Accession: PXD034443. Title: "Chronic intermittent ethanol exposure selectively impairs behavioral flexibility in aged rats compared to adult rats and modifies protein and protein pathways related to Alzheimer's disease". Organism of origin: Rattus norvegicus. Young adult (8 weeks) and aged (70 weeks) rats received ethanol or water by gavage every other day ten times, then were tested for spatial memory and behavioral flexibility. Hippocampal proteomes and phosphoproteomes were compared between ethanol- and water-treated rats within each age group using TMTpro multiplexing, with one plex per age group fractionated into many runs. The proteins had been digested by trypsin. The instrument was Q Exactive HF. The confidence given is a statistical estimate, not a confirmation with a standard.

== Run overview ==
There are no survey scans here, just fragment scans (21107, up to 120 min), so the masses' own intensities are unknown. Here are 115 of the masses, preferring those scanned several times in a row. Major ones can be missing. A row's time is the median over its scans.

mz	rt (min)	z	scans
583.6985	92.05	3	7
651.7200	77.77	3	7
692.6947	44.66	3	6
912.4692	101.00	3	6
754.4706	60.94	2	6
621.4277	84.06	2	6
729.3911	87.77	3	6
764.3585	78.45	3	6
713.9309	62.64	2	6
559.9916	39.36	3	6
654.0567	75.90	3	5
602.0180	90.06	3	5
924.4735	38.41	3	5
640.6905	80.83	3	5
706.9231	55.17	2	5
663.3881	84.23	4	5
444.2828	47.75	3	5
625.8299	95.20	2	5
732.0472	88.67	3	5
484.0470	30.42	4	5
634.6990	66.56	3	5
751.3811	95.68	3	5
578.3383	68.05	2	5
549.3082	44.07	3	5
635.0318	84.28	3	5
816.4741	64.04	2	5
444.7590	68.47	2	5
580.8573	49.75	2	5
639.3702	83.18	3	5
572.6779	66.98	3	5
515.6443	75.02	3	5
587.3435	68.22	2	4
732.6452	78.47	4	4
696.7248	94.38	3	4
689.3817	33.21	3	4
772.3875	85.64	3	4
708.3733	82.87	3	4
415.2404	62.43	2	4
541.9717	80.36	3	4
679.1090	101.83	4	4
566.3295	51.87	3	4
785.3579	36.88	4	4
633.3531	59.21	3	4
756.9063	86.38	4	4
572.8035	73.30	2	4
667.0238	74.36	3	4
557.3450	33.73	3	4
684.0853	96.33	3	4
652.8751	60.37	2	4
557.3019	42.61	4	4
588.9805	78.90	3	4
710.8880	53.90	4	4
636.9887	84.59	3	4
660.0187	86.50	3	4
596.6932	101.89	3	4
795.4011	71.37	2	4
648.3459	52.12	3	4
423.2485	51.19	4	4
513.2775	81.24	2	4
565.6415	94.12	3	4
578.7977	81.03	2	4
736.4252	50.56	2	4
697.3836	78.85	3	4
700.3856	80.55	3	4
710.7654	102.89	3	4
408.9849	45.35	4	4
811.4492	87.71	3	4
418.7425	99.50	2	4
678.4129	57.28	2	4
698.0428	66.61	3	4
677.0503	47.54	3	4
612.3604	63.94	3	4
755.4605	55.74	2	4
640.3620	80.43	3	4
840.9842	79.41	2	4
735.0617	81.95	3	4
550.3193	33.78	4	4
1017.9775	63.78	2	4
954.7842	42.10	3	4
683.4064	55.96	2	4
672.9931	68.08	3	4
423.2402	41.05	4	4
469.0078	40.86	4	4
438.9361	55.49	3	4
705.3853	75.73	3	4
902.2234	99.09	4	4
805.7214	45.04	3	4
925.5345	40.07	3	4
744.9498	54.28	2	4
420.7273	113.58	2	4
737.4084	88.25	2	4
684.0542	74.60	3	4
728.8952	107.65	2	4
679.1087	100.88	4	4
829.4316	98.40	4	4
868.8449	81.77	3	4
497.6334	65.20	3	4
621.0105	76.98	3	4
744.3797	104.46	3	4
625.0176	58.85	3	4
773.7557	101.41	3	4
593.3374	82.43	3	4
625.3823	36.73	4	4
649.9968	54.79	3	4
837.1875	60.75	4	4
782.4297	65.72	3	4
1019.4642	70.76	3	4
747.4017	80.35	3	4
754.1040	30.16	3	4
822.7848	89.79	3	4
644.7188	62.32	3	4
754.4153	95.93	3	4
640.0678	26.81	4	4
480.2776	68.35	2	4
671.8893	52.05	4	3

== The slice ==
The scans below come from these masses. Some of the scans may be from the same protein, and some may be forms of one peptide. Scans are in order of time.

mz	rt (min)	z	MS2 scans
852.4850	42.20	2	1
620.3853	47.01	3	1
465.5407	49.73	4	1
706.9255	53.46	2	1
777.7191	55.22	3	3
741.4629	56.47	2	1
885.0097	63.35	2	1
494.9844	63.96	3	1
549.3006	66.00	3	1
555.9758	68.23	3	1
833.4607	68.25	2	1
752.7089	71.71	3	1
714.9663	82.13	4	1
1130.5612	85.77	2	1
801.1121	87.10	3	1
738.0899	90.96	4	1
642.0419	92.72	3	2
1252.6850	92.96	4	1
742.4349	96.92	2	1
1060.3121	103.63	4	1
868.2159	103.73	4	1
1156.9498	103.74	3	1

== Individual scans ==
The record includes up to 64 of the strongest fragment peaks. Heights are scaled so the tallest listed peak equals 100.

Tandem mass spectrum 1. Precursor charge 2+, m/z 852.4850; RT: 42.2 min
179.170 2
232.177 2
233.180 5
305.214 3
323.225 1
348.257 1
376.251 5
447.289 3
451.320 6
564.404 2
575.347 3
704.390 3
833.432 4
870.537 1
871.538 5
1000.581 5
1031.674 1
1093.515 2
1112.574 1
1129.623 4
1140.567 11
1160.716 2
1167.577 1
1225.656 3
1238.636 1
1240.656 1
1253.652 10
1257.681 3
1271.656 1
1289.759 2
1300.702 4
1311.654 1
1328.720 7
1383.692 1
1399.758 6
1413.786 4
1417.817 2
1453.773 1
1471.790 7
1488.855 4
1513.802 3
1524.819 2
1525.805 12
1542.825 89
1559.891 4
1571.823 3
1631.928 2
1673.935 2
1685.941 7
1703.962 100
What it could be: no peptide assigned

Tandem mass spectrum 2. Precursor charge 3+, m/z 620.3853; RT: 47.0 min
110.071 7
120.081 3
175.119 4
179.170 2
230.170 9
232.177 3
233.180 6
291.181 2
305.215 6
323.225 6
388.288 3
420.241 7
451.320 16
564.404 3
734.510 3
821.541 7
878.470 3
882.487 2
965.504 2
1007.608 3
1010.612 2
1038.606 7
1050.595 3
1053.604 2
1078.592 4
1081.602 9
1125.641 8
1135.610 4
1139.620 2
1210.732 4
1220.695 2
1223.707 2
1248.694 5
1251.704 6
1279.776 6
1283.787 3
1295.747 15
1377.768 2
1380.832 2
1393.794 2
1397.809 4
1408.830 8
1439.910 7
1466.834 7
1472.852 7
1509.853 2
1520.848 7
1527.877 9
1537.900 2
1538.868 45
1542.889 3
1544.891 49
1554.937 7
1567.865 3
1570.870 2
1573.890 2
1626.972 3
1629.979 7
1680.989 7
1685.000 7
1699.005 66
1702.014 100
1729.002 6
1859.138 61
What it could be:
- (+304.21)-DK(+304.21)GESLGIK(+304.21) (0.85)
- something unlisted (0.15)
Protein: Cysteine and glycine-rich protein 1 (Csrp1, P47875)
Labelled peaks:
- 305.215: tag ion
- 420.241: b1
- 451.320: y1
- 564.404: y2
- 734.510: y4
- 821.541: y5
- 1007.608: y7
- 1010.612: a4
- 1038.606: b4
- 1125.641: b5
- 1295.747: b7
- 1380.832: a8
- 1408.830: b8
- 1439.910: y8
- 1859.138: prec

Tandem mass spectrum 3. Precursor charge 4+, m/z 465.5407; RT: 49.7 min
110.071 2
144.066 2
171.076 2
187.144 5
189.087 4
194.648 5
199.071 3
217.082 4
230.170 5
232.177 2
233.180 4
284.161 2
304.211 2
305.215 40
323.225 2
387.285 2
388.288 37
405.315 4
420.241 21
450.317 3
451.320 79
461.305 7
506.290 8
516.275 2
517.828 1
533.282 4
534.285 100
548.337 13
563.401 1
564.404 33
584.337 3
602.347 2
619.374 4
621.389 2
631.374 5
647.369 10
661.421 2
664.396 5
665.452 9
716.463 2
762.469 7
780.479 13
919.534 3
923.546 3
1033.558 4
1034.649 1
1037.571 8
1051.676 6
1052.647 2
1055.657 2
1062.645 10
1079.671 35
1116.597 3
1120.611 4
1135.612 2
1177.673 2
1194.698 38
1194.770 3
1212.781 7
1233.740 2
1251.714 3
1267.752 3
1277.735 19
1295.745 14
What it could be:
- (+304.21)-DNLK(+304.21)DTLK(+304.21) (0.99)
Protein: Auxilin (Dnajc6, A0A8I6AMT9)
Labelled peaks:
- 189.087: internal DT-CO
- 199.071: internal DT-H2O
- 217.082: internal DT
- 305.215: tag ion
- 420.241: b1
- 451.320: y1
- 506.290: a2
- 516.275: b2-H2O
- 534.285: b2
- 548.337: internal K(+304.21)D
- 564.404: y2
- 619.374: a3
- 647.369: b3
- 661.421: internal LK(+304.21)D
- 665.452: y3
- 762.469: y4-H2O
- 780.479: y4
- 1051.676: a4
- 1062.645: b4-NH3
- 1079.671: b4
- 1177.673: b5-NH3
- 1194.698: b5
- 1194.770: y5-H2O
- 1212.781: y5
- 1267.752: a6
- 1277.735: b6-H2O
- 1295.745: b6

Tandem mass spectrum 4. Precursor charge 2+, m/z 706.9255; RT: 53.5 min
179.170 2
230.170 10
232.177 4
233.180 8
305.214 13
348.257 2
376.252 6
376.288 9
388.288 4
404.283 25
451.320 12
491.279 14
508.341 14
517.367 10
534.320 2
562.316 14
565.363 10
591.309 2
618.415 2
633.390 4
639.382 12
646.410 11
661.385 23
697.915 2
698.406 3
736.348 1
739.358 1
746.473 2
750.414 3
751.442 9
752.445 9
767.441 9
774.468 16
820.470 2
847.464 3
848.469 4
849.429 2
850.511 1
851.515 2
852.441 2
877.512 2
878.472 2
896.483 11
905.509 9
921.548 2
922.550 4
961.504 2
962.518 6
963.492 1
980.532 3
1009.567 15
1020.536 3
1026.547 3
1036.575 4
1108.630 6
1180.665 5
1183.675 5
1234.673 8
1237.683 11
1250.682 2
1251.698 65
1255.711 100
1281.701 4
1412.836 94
What it could be:
- (+304.21)-VIEQMGK(+304.21) (0.99)
Protein: RNA helicase (Ddx19a, A0A8J8Y6U2)
Labelled peaks:
- 305.214: tag ion
- 376.288: a1
- 404.283: b1
- 451.320: y1
- 508.341: y2
- 517.367: b2
- 618.415: a3
- 639.382: y3
- 646.410: b3
- 697.915: prec-H2O++
- 698.406: prec-NH3++
- 746.473: a4
- 750.414: y4-NH3
- 767.441: y4
- 774.468: b4
- 877.512: a5
- 878.472: y5-H2O
- 896.483: y5
- 905.509: b5
- 1009.567: y6
- 1412.836: prec

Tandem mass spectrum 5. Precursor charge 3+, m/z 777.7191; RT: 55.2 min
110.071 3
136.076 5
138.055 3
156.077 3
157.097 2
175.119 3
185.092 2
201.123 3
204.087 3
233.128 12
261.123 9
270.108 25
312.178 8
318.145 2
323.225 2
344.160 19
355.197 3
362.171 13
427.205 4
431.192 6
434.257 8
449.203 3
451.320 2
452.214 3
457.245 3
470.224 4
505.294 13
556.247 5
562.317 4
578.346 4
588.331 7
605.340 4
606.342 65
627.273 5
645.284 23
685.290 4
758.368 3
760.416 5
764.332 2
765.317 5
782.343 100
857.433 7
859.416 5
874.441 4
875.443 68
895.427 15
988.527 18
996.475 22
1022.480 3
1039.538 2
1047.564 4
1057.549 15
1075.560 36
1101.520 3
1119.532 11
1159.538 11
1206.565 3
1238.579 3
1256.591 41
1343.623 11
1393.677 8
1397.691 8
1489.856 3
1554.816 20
What it could be:
- (+304.21)-EATPGDISPYTIPEEDRH (0.99)
Protein: Importin 7 (Predicted), isoform CRA_c (Ipo7, A6I801)
Labelled peaks:
- 110.071: immonium H
- 136.076: immonium Y
- 156.077: y1
- 157.097: internal SP-CO
- 185.092: internal SP
- 201.123: internal IS
- 233.128: internal PY-CO
- 261.123: internal PY
- 270.108: internal PGD
- 312.178: y2
- 344.160: internal PYT-H2O
- 362.171: internal PYT
- 427.205: y3
- 434.257: b1
- 449.203: internal SPYT
- 470.224: internal PGDIS
- 505.294: b2
- 556.247: y4
- 578.346: a3
- 588.331: b3-H2O
- 606.342: b3
- 627.273: internal PEEDR
- 685.290: y5
- 760.416: b5
- 764.332: y6-H2O
- 765.317: y6-NH3
- 782.343: y6
- 857.433: b6-H2O
- 875.443: b6
- 895.427: y7
- 988.527: b7
- 996.475: y8
- 1047.564: a8
- 1057.549: b8-H2O
- 1075.560: b8
- 1159.538: y9
- 1238.579: y10-H2O
- 1256.591: y10
- 1343.623: y11

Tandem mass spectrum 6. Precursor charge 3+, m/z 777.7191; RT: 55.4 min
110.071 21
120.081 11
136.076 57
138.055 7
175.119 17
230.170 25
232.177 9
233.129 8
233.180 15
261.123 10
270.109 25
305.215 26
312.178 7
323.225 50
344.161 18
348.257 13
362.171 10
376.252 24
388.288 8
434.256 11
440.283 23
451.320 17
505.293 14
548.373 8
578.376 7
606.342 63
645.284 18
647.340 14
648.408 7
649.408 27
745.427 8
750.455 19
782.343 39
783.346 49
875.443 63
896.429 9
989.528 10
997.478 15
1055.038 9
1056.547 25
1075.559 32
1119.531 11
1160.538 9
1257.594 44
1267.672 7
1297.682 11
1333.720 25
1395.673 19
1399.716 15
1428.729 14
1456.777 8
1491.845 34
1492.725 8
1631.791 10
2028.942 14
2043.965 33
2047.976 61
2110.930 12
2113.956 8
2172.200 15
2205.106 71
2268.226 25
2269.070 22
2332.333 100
Same precursor as scan 5 and at about the same time. Shared peaks include that scan's b1, b2, b3, b6, b8, y2 and y6.
What it could be:
- (+304.21)-EATPGDISPYTIPEEDRH (0.80)
- something unlisted (0.20)
Protein: Importin 7 (Predicted), isoform CRA_c (Ipo7, A6I801), if the peptide is right
Labelled peaks:
- 110.071: immonium H
- 136.076: immonium Y
- 270.109: internal PGD
- 305.215: tag ion
- 312.178: y2
- 344.161: internal PYT-H2O
- 362.171: internal PYT
- 434.256: b1
- 505.293: b2
- 606.342: b3
- 782.343: y6
- 875.443: b6
- 1075.559: b8

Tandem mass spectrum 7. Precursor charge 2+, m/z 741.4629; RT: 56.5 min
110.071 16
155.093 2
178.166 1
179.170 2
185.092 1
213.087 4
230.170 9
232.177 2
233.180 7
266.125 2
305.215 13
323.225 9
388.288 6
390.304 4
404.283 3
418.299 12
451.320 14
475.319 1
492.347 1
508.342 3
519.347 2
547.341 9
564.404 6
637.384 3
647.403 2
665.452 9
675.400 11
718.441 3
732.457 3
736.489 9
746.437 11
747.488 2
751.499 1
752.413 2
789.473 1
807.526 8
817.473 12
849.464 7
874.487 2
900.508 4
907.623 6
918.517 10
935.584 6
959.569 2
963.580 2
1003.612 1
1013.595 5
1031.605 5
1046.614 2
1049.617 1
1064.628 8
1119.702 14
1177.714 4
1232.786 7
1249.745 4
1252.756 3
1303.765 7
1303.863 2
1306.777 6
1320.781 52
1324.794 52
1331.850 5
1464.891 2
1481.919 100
What it could be:
- (+304.21)-LEQAATLK(+304.21) (0.99)
Protein: Adenylate cyclase type 1 (Adcy1, A0ABK0LB28)
Labelled peaks:
- 305.215: tag ion
- 390.304: a1
- 418.299: b1
- 451.320: y1
- 519.347: a2
- 547.341: b2
- 564.404: y2
- 647.403: a3
- 665.452: y3
- 675.400: b3
- 718.441: a4
- 732.457: prec-H2O++
- 736.489: y4
- 746.437: b4
- 807.526: y5
- 817.473: b5
- 900.508: b6-H2O
- 918.517: b6
- 935.584: y6
- 1003.612: a7
- 1013.595: b7-H2O
- 1031.605: b7
- 1046.614: y7-H2O
- 1064.628: y7
- 1481.919: prec

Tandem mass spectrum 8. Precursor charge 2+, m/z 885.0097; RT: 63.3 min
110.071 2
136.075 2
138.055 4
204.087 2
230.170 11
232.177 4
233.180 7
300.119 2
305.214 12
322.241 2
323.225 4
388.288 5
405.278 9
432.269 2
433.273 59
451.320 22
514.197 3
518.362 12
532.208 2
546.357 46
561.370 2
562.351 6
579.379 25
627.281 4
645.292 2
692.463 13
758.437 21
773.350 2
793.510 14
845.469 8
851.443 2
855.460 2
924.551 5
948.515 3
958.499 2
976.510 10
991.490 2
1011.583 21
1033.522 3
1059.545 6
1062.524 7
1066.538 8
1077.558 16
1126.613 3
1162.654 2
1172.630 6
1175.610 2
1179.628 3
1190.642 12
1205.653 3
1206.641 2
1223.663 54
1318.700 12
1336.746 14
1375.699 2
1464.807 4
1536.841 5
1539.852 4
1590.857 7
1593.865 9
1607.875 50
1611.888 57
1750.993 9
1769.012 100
What it could be:
- (+304.21)-QLPDSMTIQK(+304.21) (0.99)
Protein: Tubulin-specific chaperone E (Tbce, Q5FVQ9)
Labelled peaks:
- 300.119: internal PDS
- 305.214: tag ion
- 405.278: a1
- 433.273: b1
- 451.320: y1
- 518.362: a2
- 532.208: internal PDSMT
- 546.357: b2
- 561.370: y2-H2O
- 562.351: y2-NH3
- 579.379: y2
- 645.292: internal PDSMTI
- 692.463: y3
- 758.437: b4
- 793.510: y4
- 845.469: b5
- 924.551: y5
- 948.515: a6
- 958.499: b6-H2O
- 976.510: b6
- 1011.583: y6
- 1059.545: b7-H2O
- 1077.558: b7
- 1126.613: y7
- 1162.654: a8
- 1172.630: b8-H2O
- 1190.642: b8
- 1205.653: y8-H2O
- 1206.641: y8-NH3
- 1223.663: y8
- 1318.700: b9
- 1336.746: y9
- 1769.012: prec

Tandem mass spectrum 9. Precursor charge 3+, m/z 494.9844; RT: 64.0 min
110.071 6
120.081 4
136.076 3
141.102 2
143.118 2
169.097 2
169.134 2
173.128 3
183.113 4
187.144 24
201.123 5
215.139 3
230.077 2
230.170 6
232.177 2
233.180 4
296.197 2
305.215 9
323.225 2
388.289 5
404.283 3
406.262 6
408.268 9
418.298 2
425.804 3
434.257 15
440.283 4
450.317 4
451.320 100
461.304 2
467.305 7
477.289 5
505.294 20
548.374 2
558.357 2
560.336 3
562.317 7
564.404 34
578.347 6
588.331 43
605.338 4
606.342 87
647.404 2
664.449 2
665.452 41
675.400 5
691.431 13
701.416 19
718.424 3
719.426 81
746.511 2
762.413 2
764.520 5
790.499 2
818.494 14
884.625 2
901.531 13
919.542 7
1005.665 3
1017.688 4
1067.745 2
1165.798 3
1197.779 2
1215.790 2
What it could be:
- (+304.21)-EATLVTIK(+304.21) (0.99)
Protein: Phosphatidylinositol 4,5-bisphosphate 3-kinase catalytic subunit alpha isoform (Pik3ca, A0A0G2K344)
Labelled peaks:
- 173.128: internal VT-CO
- 183.113: internal VT-H2O
- 187.144: internal TL-CO
- 201.123: internal VT
- 215.139: internal TL
- 305.215: tag ion
- 406.262: a1
- 434.257: b1
- 451.320: y1
- 505.294: b2
- 564.404: y2
- 578.347: a3
- 588.331: b3-H2O
- 606.342: b3
- 665.452: y3
- 691.431: a4
- 701.416: b4-H2O
- 719.426: b4
- 746.511: y4-H2O
- 764.520: y4
- 790.499: a5
- 818.494: b5
- 901.531: b6-H2O
- 919.542: b6

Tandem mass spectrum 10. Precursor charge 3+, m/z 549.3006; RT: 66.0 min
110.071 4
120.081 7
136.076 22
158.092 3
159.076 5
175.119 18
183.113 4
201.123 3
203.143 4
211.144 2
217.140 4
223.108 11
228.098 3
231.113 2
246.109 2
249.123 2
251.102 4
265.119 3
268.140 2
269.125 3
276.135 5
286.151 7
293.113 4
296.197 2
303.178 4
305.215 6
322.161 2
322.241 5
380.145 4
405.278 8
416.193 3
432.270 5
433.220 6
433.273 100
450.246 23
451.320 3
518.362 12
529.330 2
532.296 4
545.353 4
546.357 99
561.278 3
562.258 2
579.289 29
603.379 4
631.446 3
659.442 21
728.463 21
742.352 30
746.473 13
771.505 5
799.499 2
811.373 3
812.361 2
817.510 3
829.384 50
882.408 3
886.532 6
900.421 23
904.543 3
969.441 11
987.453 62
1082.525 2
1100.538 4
What it could be:
- (+304.21)-QLLSASYEFQR (0.99)
Protein: m-AAA protease-interacting protein 1, mitochondrial (Maip1, Q6AY04)
Labelled peaks:
- 120.081: immonium F
- 136.076: immonium Y
- 158.092: y1-NH3
- 159.076: internal SA
- 175.119: y1
- 183.113: internal LS-H2O
- 201.123: internal LS
- 223.108: internal SY-CO
- 228.098: internal SAS-H2O
- 246.109: internal SAS
- 251.102: internal SY
- 265.119: internal YE-CO
- 276.135: internal FQ
- 286.151: y2-NH3
- 293.113: internal YE
- 303.178: y2
- 305.215: tag ion
- 380.145: internal SYE
- 405.278: a1
- 433.220: y3-NH3
- 433.273: b1
- 450.246: y3
- 518.362: a2
- 529.330: b2-NH3
- 546.357: b2
- 561.278: y4-H2O
- 562.258: y4-NH3
- 579.289: y4
- 631.446: a3
- 659.442: b3
- 728.463: b4-H2O
- 742.352: y5
- 746.473: b4
- 799.499: b5-H2O
- 811.373: y6-H2O
- 812.361: y6-NH3
- 817.510: b5
- 829.384: y6
- 882.408: y7-H2O
- 886.532: b6-H2O
- 900.421: y7
- 904.543: b6
- 969.441: y8-H2O
- 987.453: y8
- 1082.525: y9-H2O
- 1100.538: y9

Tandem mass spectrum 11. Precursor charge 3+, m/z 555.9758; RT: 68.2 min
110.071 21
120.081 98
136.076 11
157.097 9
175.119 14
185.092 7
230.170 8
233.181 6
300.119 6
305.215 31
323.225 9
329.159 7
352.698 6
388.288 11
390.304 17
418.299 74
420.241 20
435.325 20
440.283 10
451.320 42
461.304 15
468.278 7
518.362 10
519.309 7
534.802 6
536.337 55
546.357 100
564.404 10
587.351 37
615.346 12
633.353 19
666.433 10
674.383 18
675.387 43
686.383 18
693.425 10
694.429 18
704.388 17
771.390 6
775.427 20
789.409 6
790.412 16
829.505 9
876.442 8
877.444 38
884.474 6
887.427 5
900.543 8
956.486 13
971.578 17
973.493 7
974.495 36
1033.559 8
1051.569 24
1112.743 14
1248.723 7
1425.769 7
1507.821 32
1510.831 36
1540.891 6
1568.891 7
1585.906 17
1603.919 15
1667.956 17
What it could be:
- (+304.21)-LQFPSDSPTLTR (0.99)
Protein: Tubulin-specific chaperone E (Tbce, Q5FVQ9)
Labelled peaks:
- 120.081: immonium F
- 175.119: y1
- 300.119: internal PSD
- 305.215: tag ion
- 390.304: a1
- 418.299: b1
- 518.362: a2
- 546.357: b2
- 587.351: y5
- 674.383: y6
- 693.425: b3
- 789.409: y7
- 876.442: y8
- 973.493: y9

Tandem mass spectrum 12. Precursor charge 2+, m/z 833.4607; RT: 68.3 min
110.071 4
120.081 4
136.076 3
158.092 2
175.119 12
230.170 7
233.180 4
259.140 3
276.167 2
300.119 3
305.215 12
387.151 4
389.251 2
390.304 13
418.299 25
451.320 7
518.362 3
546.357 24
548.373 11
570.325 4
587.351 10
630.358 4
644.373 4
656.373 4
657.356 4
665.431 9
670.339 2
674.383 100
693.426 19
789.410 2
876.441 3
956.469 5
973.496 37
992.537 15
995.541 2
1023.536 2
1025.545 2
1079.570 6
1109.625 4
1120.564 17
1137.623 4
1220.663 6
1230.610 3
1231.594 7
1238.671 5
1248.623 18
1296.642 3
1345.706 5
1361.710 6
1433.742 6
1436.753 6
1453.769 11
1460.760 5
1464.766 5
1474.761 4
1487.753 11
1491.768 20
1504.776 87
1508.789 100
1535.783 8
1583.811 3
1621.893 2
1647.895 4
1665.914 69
Same neutral mass as scan 11, in a different charge state and at about the same time. Recurring here: scan 11's b2, b3, y1, y5, y6, y7, y8 and y9.
What it could be:
- (+304.21)-LQFPSDSPTLTR (0.99)
Protein: Tubulin-specific chaperone E (Tbce, Q5FVQ9)
Labelled peaks:
- 120.081: immonium F
- 158.092: y1-NH3
- 175.119: y1
- 259.140: y2-NH3
- 276.167: y2
- 300.119: internal PSD
- 305.215: tag ion
- 387.151: internal PSDS
- 389.251: y3
- 390.304: a1
- 418.299: b1
- 518.362: a2
- 546.357: b2
- 570.325: y5-NH3
- 587.351: y5
- 656.373: y6-H2O
- 657.356: y6-NH3
- 665.431: a3
- 674.383: y6
- 693.426: b3
- 789.410: y7
- 876.441: y8
- 956.469: y9-NH3
- 973.496: y9
- 992.537: b6
- 1079.570: b7
- 1120.564: y10
- 1230.610: y11-H2O
- 1231.594: y11-NH3
- 1248.623: y11
- 1665.914: prec

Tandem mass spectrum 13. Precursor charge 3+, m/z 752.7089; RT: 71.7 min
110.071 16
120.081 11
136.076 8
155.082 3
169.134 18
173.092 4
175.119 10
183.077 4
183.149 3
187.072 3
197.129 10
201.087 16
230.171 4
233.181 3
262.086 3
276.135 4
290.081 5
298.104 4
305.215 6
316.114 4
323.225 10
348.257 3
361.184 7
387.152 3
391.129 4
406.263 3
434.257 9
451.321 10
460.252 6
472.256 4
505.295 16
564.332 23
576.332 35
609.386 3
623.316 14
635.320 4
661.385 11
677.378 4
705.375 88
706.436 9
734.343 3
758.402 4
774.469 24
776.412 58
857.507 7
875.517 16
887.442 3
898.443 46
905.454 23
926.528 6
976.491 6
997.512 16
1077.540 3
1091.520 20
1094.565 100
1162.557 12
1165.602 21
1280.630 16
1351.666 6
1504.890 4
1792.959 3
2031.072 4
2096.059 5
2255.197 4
What it could be:
- (+304.21)-EAAEAEADAPVFQYVGER (0.99)
Protein: RCC1 like (Rcc1l, A0ABK0M5M7)
Labelled peaks:
- 120.081: immonium F
- 136.076: immonium Y
- 169.134: internal PV-CO
- 173.092: internal AE-CO
- 175.119: y1
- 183.077: internal AE-H2O
- 187.072: internal AD
- 197.129: internal PV
- 201.087: internal AE
- 276.135: internal FQ
- 298.104: internal EAD-H2O
- 305.215: tag ion
- 316.114: internal EAD
- 361.184: y3
- 387.152: internal AEAD
- 406.263: a1
- 434.257: b1
- 460.252: y4
- 472.256: internal PVFQ
- 505.295: b2
- 576.332: b3
- 623.316: y5
- 635.320: internal PVFQY
- 677.378: a4
- 705.375: b4
- 734.343: y6-NH3
- 758.402: b5-H2O
- 776.412: b5
- 887.442: b6-H2O
- 898.443: y7
- 905.454: b6
- 976.491: b7
- 997.512: y8
- 1077.540: y9-NH3
- 1091.520: b8
- 1094.565: y9
- 1162.557: b9
- 1165.602: y10
- 1280.630: y11
- 1351.666: y12

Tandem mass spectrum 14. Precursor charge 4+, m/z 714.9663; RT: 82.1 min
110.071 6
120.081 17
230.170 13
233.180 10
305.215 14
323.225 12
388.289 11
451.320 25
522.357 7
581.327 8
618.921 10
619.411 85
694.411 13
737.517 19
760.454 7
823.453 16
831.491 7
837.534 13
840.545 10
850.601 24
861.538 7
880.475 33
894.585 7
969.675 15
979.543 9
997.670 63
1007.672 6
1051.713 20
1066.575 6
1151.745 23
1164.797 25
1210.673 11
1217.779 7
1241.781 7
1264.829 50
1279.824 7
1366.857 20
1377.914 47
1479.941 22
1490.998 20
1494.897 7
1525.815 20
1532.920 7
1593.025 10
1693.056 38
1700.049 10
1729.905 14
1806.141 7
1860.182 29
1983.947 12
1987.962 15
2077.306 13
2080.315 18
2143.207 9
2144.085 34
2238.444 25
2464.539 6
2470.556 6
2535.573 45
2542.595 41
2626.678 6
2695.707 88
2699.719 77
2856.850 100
What it could be:
- (+304.21)-K(+304.21)IFPGLILSDIK(+304.21)PAK(+304.21) (0.99)
Protein: Adenylate cyclase type 1 (Adcy1, A0ABK0LB28)
Labelled peaks:
- 120.081: immonium F
- 305.215: tag ion
- 451.320: y1
- 522.357: y2
- 619.411: y3
- 737.517: b1
- 850.601: b2
- 969.675: a3
- 997.670: b3
- 1051.713: y4
- 1151.745: b5
- 1164.797: y5
- 1264.829: b6
- 1279.824: y6
- 1366.857: y7
- 1377.914: b7
- 1479.941: y8
- 1490.998: b8
- 1593.025: y9
- 1693.056: b10
- 1806.141: b11
- 1860.182: y12
- 2238.444: b12
- 2856.850: prec

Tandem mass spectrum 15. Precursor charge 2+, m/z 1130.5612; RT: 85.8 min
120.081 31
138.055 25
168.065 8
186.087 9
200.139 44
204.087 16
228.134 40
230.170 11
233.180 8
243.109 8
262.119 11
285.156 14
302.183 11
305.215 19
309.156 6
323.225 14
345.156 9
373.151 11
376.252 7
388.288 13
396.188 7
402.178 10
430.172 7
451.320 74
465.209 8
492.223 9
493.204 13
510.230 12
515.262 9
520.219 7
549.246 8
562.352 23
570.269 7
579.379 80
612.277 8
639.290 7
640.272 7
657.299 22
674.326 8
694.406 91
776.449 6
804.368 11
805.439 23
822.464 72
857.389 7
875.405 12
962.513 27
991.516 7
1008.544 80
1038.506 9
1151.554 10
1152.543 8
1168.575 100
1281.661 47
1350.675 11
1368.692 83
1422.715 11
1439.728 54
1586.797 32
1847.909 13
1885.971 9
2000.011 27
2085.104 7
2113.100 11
What it could be:
- NLGQGGFFASLC(+57.02)WQDQK(+304.21) (0.99)
Protein: Auxilin (Dnajc6, A0A8I6AMT9)
Labelled peaks:
- 120.081: immonium F
- 186.087: internal GQ
- 200.139: a2
- 228.134: b2
- 243.109: internal GQG
- 262.119: internal GGF
- 285.156: b3
- 305.215: tag ion
- 396.188: b4-NH3
- 430.172: internal WQD
- 451.320: y1
- 510.230: b6-NH3
- 562.352: y2-NH3
- 579.379: y2
- 657.299: b7-NH3
- 674.326: b7
- 694.406: y3
- 804.368: b8-NH3
- 805.439: y4-NH3
- 822.464: y4
- 875.405: b9-NH3
- 991.516: y5-NH3
- 1008.544: y5
- 1151.554: y6-NH3
- 1168.575: y6
- 1281.661: y7
- 1350.675: y8-H2O
- 1368.692: y8
- 1439.728: y9
- 1586.797: y10
- 1847.909: y13

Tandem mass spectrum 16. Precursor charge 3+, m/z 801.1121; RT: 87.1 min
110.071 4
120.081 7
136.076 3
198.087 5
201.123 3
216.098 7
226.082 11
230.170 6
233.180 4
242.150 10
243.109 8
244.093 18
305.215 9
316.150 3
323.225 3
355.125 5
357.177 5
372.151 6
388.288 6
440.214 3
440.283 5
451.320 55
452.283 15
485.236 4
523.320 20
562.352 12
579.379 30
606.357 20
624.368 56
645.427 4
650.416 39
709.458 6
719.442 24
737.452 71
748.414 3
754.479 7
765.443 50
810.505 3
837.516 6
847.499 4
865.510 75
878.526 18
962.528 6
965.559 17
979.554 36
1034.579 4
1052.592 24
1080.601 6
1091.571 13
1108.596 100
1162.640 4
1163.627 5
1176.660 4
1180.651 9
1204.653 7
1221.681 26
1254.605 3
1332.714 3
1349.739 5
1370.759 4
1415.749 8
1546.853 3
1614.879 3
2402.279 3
What it could be:
- (+304.21)-FATLQNELQSSLDAQK(+304.21) (0.99)
Protein: Solute carrier family 53 member 1 (Xpr1, A0A8I6GL93)
Labelled peaks:
- 120.081: immonium F
- 198.087: internal QS-H2O
- 201.123: internal SL
- 216.098: internal QS
- 226.082: internal NE-H2O
- 242.150: internal LQ
- 243.109: internal QN
- 244.093: internal NE
- 305.215: tag ion
- 316.150: internal SLD
- 357.177: internal NEL
- 372.151: internal QNE
- 451.320: y1
- 452.283: b1
- 485.236: internal LQNE
- 523.320: b2
- 562.352: y2-NH3
- 579.379: y2
- 606.357: b3-H2O
- 624.368: b3
- 650.416: y3
- 709.458: a4
- 719.442: b4-H2O
- 737.452: b4
- 748.414: y4-NH3
- 765.443: y4
- 837.516: a5
- 847.499: b5-H2O
- 865.510: b5
- 878.526: y5
- 962.528: b6-NH3
- 965.559: y6
- 979.554: b6
- 1034.579: y7-H2O
- 1052.592: y7
- 1080.601: a7
- 1091.571: b7-NH3
- 1108.596: b7
- 1162.640: y8-H2O
- 1163.627: y8-NH3
- 1180.651: y8
- 1204.653: b8-NH3
- 1221.681: b8
- 1332.714: b9-NH3
- 1349.739: b9

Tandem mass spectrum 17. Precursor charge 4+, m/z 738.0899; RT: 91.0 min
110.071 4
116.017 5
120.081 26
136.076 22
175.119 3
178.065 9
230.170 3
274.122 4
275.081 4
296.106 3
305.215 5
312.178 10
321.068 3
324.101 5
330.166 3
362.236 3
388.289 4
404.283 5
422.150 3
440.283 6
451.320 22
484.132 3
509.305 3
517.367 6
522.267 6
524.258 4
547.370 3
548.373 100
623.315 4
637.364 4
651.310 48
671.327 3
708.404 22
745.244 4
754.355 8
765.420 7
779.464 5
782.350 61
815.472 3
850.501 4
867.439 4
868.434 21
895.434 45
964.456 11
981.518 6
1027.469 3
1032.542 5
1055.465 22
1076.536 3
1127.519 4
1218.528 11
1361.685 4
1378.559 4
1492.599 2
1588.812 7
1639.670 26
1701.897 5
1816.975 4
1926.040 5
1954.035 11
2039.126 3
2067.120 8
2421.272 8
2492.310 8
What it could be:
- (+304.21)-GC(+57.02)EMIC(+57.02)YC(+57.02)NFSELLC(+57.02)C(+57.02)PK(+304.21) (0.99)
Protein: Scrapie-responsive protein 1 (Scrg1, Q9Z0K6)
Labelled peaks:
- 120.081: immonium F
- 136.076: immonium Y
- 274.122: internal IC(+57.02)
- 275.081: internal C(+57.02)N
- 296.106: internal C(+57.02)Y-CO
- 305.215: tag ion
- 321.068: internal C(+57.02)C(+57.02)
- 324.101: internal C(+57.02)Y
- 330.166: internal SEL
- 362.236: b1
- 422.150: internal C(+57.02)NF
- 451.320: y1
- 484.132: internal C(+57.02)YC(+57.02)
- 522.267: b2
- 548.373: y2
- 623.315: a3
- 651.310: b3
- 708.404: y3
- 754.355: a4
- 782.350: b4
- 867.439: a5
- 868.434: y4
- 895.434: b5
- 981.518: y5
- 1027.469: a6
- 1055.465: b6
- 1218.528: b7
- 1378.559: b8
- 1492.599: b9
- 1639.670: b10

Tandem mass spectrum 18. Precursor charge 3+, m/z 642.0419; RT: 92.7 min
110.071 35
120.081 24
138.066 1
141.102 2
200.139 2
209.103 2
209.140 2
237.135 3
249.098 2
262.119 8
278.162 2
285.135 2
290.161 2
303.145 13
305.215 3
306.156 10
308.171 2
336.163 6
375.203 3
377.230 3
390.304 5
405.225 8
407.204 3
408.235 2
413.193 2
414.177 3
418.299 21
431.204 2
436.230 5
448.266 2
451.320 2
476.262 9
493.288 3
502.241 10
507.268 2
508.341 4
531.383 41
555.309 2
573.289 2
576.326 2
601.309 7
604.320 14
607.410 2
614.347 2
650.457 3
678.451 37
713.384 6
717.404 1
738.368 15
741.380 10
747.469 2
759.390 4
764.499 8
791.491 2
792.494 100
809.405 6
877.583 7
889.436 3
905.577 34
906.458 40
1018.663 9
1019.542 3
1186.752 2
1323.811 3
What it could be:
- (+304.21)-ILFNLLPAHVAQHF (0.99)
Protein: Adenylate cyclase type 1 (Adcy1, A0ABK0LB28)
Labelled peaks:
- 110.071: immonium H
- 120.081: immonium F
- 209.103: internal AH
- 209.140: internal HV-CO
- 237.135: internal HV
- 262.119: internal FN
- 285.135: y2-H2O
- 303.145: y2
- 305.215: tag ion
- 306.156: internal PAH
- 308.171: internal AHV
- 375.203: internal LFN
- 390.304: a1
- 405.225: internal PAHV
- 413.193: y3-H2O
- 414.177: y3-NH3
- 418.299: b1
- 431.204: y3
- 436.230: internal HVAQ
- 476.262: internal PAHVA
- 502.241: y4
- 531.383: b2
- 601.309: y5
- 604.320: internal PAHVAQ
- 650.457: a3
- 678.451: b3
- 738.368: y6
- 747.469: b11++
- 764.499: a4
- 792.494: b4
- 809.405: y7
- 877.583: a5
- 889.436: y8-NH3
- 905.577: b5
- 906.458: y8
- 1018.663: b6
- 1019.542: y9
- 1186.752: b8
- 1323.811: b9

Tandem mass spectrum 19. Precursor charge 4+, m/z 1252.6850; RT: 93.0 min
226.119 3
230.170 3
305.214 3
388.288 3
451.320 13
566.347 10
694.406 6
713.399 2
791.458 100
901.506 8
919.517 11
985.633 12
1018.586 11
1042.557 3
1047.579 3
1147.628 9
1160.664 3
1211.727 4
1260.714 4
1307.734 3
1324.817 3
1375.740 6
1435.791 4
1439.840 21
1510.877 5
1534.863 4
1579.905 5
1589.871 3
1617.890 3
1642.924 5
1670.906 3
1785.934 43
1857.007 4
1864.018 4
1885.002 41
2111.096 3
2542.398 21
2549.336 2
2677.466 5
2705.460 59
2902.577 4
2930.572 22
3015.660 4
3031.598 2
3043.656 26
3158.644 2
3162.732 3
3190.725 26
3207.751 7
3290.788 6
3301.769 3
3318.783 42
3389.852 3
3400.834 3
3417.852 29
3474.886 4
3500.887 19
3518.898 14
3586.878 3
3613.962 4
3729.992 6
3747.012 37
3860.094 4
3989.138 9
What it could be:
- (+304.21)-FTK(+304.21)PELDAC(+57.02)DVPEK(+304.21)YPQLFQVTLDIEVQPQDK(+304.21) (0.99)
Protein: Auxilin (Dnajc6, A0A8I6AMT9)
Labelled peaks:
- 226.119: internal PQ
- 305.214: tag ion
- 451.320: y1
- 566.347: y2
- 694.406: y3
- 713.399: internal PQLFQV
- 791.458: y4
- 901.506: y5-H2O
- 919.517: y5
- 985.633: b3
- 1018.586: y6
- 1047.579: internal PEK(+304.21)YPQ
- 1147.628: y7
- 1211.727: b5
- 1260.714: y8
- 1324.817: b6
- 1375.740: y9
- 1439.840: b7
- 1510.877: b8
- 1589.871: y11
- 1670.906: b9
- 1785.934: b10
- 1857.007: a11
- 1885.002: b11
- 2111.096: b13
- 3301.769: b20-H2O
- 3400.834: b21-H2O
- 3729.992: b24-H2O

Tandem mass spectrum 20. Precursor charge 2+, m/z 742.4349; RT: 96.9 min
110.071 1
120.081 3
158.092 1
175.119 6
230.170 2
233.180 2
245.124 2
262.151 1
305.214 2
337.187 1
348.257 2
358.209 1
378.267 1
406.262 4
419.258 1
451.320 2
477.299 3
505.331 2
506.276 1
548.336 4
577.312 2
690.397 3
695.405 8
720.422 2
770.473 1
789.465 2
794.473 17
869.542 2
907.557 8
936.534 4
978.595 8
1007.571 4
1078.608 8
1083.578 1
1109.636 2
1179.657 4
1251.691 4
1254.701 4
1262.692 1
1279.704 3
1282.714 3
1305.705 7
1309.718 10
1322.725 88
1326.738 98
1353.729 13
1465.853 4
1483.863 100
What it could be:
- (+304.21)-TAAFVLAMLSR (0.99)
Protein: RNA helicase (Ddx19a, A0A8J8Y6U2)
Labelled peaks:
- 120.081: immonium F
- 158.092: y1-NH3
- 175.119: y1
- 245.124: y2-NH3
- 262.151: y2
- 305.214: tag ion
- 337.187: y6-NH3++
- 358.209: y3-NH3
- 378.267: a1
- 406.262: b1
- 477.299: b2
- 506.276: y4
- 548.336: b3
- 577.312: y5
- 690.397: y6
- 695.405: b4
- 789.465: y7
- 794.473: b5
- 907.557: b6
- 936.534: y8
- 978.595: b7
- 1007.571: y9
- 1078.608: y10
- 1109.636: b8
- 1483.863: prec

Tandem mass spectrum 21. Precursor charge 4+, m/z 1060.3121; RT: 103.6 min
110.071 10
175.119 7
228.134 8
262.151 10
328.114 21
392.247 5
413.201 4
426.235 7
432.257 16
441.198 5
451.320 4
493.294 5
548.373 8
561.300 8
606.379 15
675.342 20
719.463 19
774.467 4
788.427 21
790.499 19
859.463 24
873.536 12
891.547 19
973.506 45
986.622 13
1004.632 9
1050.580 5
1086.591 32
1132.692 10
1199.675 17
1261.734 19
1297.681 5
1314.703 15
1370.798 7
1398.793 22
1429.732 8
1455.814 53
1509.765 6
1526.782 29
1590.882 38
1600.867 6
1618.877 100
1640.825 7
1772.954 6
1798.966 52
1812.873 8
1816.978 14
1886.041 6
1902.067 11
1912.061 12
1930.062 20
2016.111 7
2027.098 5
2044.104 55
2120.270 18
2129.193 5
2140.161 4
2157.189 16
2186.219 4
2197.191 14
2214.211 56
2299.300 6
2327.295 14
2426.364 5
What it could be:
- (+304.21)-STLLATIQEHGYPTINLGIVGDNPDDLLNALNEGISR (0.99)
Protein: Gephyrin (Gphn, Q03555)
Labelled peaks:
- 110.071: immonium H
- 175.119: y1
- 228.134: internal IN
- 262.151: y2
- 328.114: internal PDD
- 392.247: b1
- 426.235: internal PTIN
- 432.257: y4
- 441.198: internal PDDL
- 493.294: b2
- 561.300: y5
- 606.379: b3
- 675.342: y6
- 719.463: b4
- 788.427: y7
- 790.499: b5
- 859.463: y8
- 873.536: b6-H2O
- 891.547: b6
- 973.506: y9
- 986.622: b7-H2O
- 1004.632: b7
- 1086.591: y10
- 1132.692: b8
- 1199.675: y11
- 1261.734: b9
- 1297.681: y12-NH3
- 1314.703: y12
- 1370.798: a10
- 1398.793: b10
- 1429.732: y13
- 1455.814: b11
- 1509.765: y14-NH3
- 1526.782: y14
- 1590.882: a12
- 1600.867: b12-H2O
- 1618.877: b12
- 1640.825: y15
- 1798.966: b14-H2O
- 1812.873: y17
- 1816.978: b14
- 1902.067: a15
- 1912.061: b15-H2O
- 1930.062: b15
- 2016.111: a16
- 2044.104: b16
- 2129.193: a17
- 2140.161: b17-NH3
- 2157.189: b17
- 2186.219: a18
- 2197.191: b18-NH3
- 2214.211: b18
- 2299.300: a19
- 2327.295: b19
- 2426.364: b20

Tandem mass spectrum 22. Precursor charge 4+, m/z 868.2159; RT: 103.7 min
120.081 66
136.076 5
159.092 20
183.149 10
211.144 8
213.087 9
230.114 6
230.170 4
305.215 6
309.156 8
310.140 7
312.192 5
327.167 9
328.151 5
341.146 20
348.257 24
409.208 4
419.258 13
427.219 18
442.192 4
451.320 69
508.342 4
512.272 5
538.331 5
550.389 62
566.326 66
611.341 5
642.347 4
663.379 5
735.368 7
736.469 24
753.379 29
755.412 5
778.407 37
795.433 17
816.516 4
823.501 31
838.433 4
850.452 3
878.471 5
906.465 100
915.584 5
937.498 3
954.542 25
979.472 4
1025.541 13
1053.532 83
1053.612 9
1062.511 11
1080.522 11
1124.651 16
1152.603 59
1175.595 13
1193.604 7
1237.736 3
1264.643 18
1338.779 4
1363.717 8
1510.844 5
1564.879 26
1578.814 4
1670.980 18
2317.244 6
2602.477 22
What it could be:
- (+304.21)-NFPDQFVPITDPTQPETIAVMSWVK(+304.21) with an M+1 precursor (0.99)
Protein: Carboxypeptidase D (Cpd, Q9JHW1)
Labelled peaks:
- 120.081: immonium F
- 159.092: immonium W
- 183.149: internal PI-CO
- 211.144: internal PI
- 213.087: internal PD
- 230.114: internal TQ
- 305.215: tag ion
- 309.156: internal PTQ-H2O
- 310.140: internal PET-H2O
- 312.192: internal PIT
- 327.167: internal PTQ
- 328.151: internal PET
- 341.146: internal PDQ
- 419.258: b1
- 427.219: internal PITD
- 442.192: internal DPTQ
- 451.320: y1
- 512.272: internal PETIA
- 538.331: a2
- 550.389: y2
- 566.326: b2
- 611.341: internal PETIAV
- 663.379: b3
- 736.469: y3
- 778.407: b4
- 823.501: y4
- 878.471: a5
- 906.465: b5
- 954.542: y5
- 1025.541: a6
- 1053.532: b6
- 1053.612: y6
- 1124.651: y7
- 1152.603: b7
- 1237.736: y8
- 1338.779: y9
- 1564.879: y11
- 1578.814: b11
- 2317.244: y18

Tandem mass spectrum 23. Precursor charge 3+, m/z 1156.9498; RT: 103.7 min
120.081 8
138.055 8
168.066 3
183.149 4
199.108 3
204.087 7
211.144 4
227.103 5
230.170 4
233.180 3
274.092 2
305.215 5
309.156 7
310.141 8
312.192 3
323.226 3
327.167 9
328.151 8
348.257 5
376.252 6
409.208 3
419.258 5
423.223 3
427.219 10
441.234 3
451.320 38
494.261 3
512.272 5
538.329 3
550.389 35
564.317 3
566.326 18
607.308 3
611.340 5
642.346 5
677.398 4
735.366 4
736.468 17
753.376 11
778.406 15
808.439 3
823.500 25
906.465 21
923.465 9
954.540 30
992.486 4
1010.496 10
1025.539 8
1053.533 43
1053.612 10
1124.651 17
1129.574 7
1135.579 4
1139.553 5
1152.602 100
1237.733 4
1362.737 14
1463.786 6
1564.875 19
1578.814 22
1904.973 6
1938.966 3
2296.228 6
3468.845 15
What it could be:
- (+304.21)-NFPDQFVPITDPTQPETIAVMSWVK(+304.21) (0.99)
Protein: Carboxypeptidase D (Cpd, Q9JHW1)
Labelled peaks:
- 120.081: immonium F
- 183.149: internal PI-CO
- 199.108: internal PT
- 211.144: internal PI
- 227.103: internal PE
- 305.215: tag ion
- 309.156: internal PTQ-H2O
- 310.141: internal PET-H2O
- 312.192: internal PIT
- 327.167: internal PTQ
- 328.151: internal PET
- 419.258: b1
- 427.219: internal PITD
- 441.234: internal PETI
- 451.320: y1
- 512.272: internal PETIA
- 538.329: a2
- 550.389: y2
- 566.326: b2
- 611.340: internal PETIAV
- 736.468: y3
- 778.406: b4
- 823.500: y4
- 906.465: b5
- 954.540: y5
- 1025.539: a6
- 1053.533: b6
- 1053.612: y6
- 1124.651: y7
- 1135.579: b7-NH3
- 1152.602: b7
- 1237.733: y8
- 1362.737: b9
- 1463.786: b10
- 1564.875: y11
- 1578.814: b11
- 1904.973: b14
- 3468.845: prec

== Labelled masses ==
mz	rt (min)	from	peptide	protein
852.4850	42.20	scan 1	no label	-
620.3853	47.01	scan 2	(+304.21)-DK(+304.21)GESLGIK(+304.21)	Csrp1
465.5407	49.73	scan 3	(+304.21)-DNLK(+304.21)DTLK(+304.21)	Dnajc6
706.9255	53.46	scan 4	(+304.21)-VIEQMGK(+304.21)	Ddx19a
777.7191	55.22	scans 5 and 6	(+304.21)-EATPGDISPYTIPEEDRH	Ipo7
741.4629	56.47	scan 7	(+304.21)-LEQAATLK(+304.21)	Adcy1
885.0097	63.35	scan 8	(+304.21)-QLPDSMTIQK(+304.21)	Tbce
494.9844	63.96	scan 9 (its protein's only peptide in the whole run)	(+304.21)-EATLVTIK(+304.21)	Pik3ca (rests on one peptide)
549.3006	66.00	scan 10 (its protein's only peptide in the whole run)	(+304.21)-QLLSASYEFQR	Maip1 (rests on one peptide)
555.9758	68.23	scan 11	(+304.21)-LQFPSDSPTLTR	Tbce
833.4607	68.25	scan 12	(+304.21)-LQFPSDSPTLTR	Tbce
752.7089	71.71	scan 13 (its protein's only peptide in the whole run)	(+304.21)-EAAEAEADAPVFQYVGER	Rcc1l (rests on one peptide)
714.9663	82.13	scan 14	(+304.21)-K(+304.21)IFPGLILSDIK(+304.21)PAK(+304.21)	Adcy1
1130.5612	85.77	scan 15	NLGQGGFFASLC(+57.02)WQDQK(+304.21)	Dnajc6
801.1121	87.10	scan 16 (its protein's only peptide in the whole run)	(+304.21)-FATLQNELQSSLDAQK(+304.21)	Xpr1 (rests on one peptide)
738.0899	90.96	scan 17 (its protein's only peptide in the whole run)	(+304.21)-GC(+57.02)EMIC(+57.02)YC(+57.02)NFSELLC(+57.02)C(+57.02)PK(+304.21)	Scrg1 (rests on one peptide)
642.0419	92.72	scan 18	(+304.21)-ILFNLLPAHVAQHF	Adcy1
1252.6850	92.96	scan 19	(+304.21)-FTK(+304.21)PELDAC(+57.02)DVPEK(+304.21)YPQLFQVTLDIEVQPQDK(+304.21)	Dnajc6
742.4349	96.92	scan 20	(+304.21)-TAAFVLAMLSR	Ddx19a
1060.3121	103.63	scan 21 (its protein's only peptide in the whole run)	(+304.21)-STLLATIQEHGYPTINLGIVGDNPDDLLNALNEGISR	Gphn (rests on one peptide)
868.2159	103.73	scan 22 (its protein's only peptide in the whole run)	(+304.21)-NFPDQFVPITDPTQPETIAVMSWVK(+304.21) with an M+1 precursor	Cpd (rests on one peptide)
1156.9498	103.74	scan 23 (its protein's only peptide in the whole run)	(+304.21)-NFPDQFVPITDPTQPETIAVMSWVK(+304.21)	Cpd (rests on one peptide)

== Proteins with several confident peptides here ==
- Scans 3, 15 and 19: 3 peptides of Auxilin (Dnajc6, A0A8I6AMT9). These scans cover residues 94-101, 394-425 and 474-490 of its 968 residues.
- Scans 4 and 20: 2 peptides of RNA helicase (Ddx19a, A0A8J8Y6U2). These scans cover residues 146-156 and 182-188 of its 480 residues.
- Scans 7, 14 and 18: 3 peptides of Adenylate cyclase type 1 (Adcy1, A0ABK0LB28). These scans cover residues 55-62, 482-496 and 835-848 of its 1119 residues.
- Scans 8, 11 and 12: 2 peptides of Tubulin-specific chaperone E (Tbce, Q5FVQ9). These scans cover residues 191-202 and 461-470 of its 524 residues.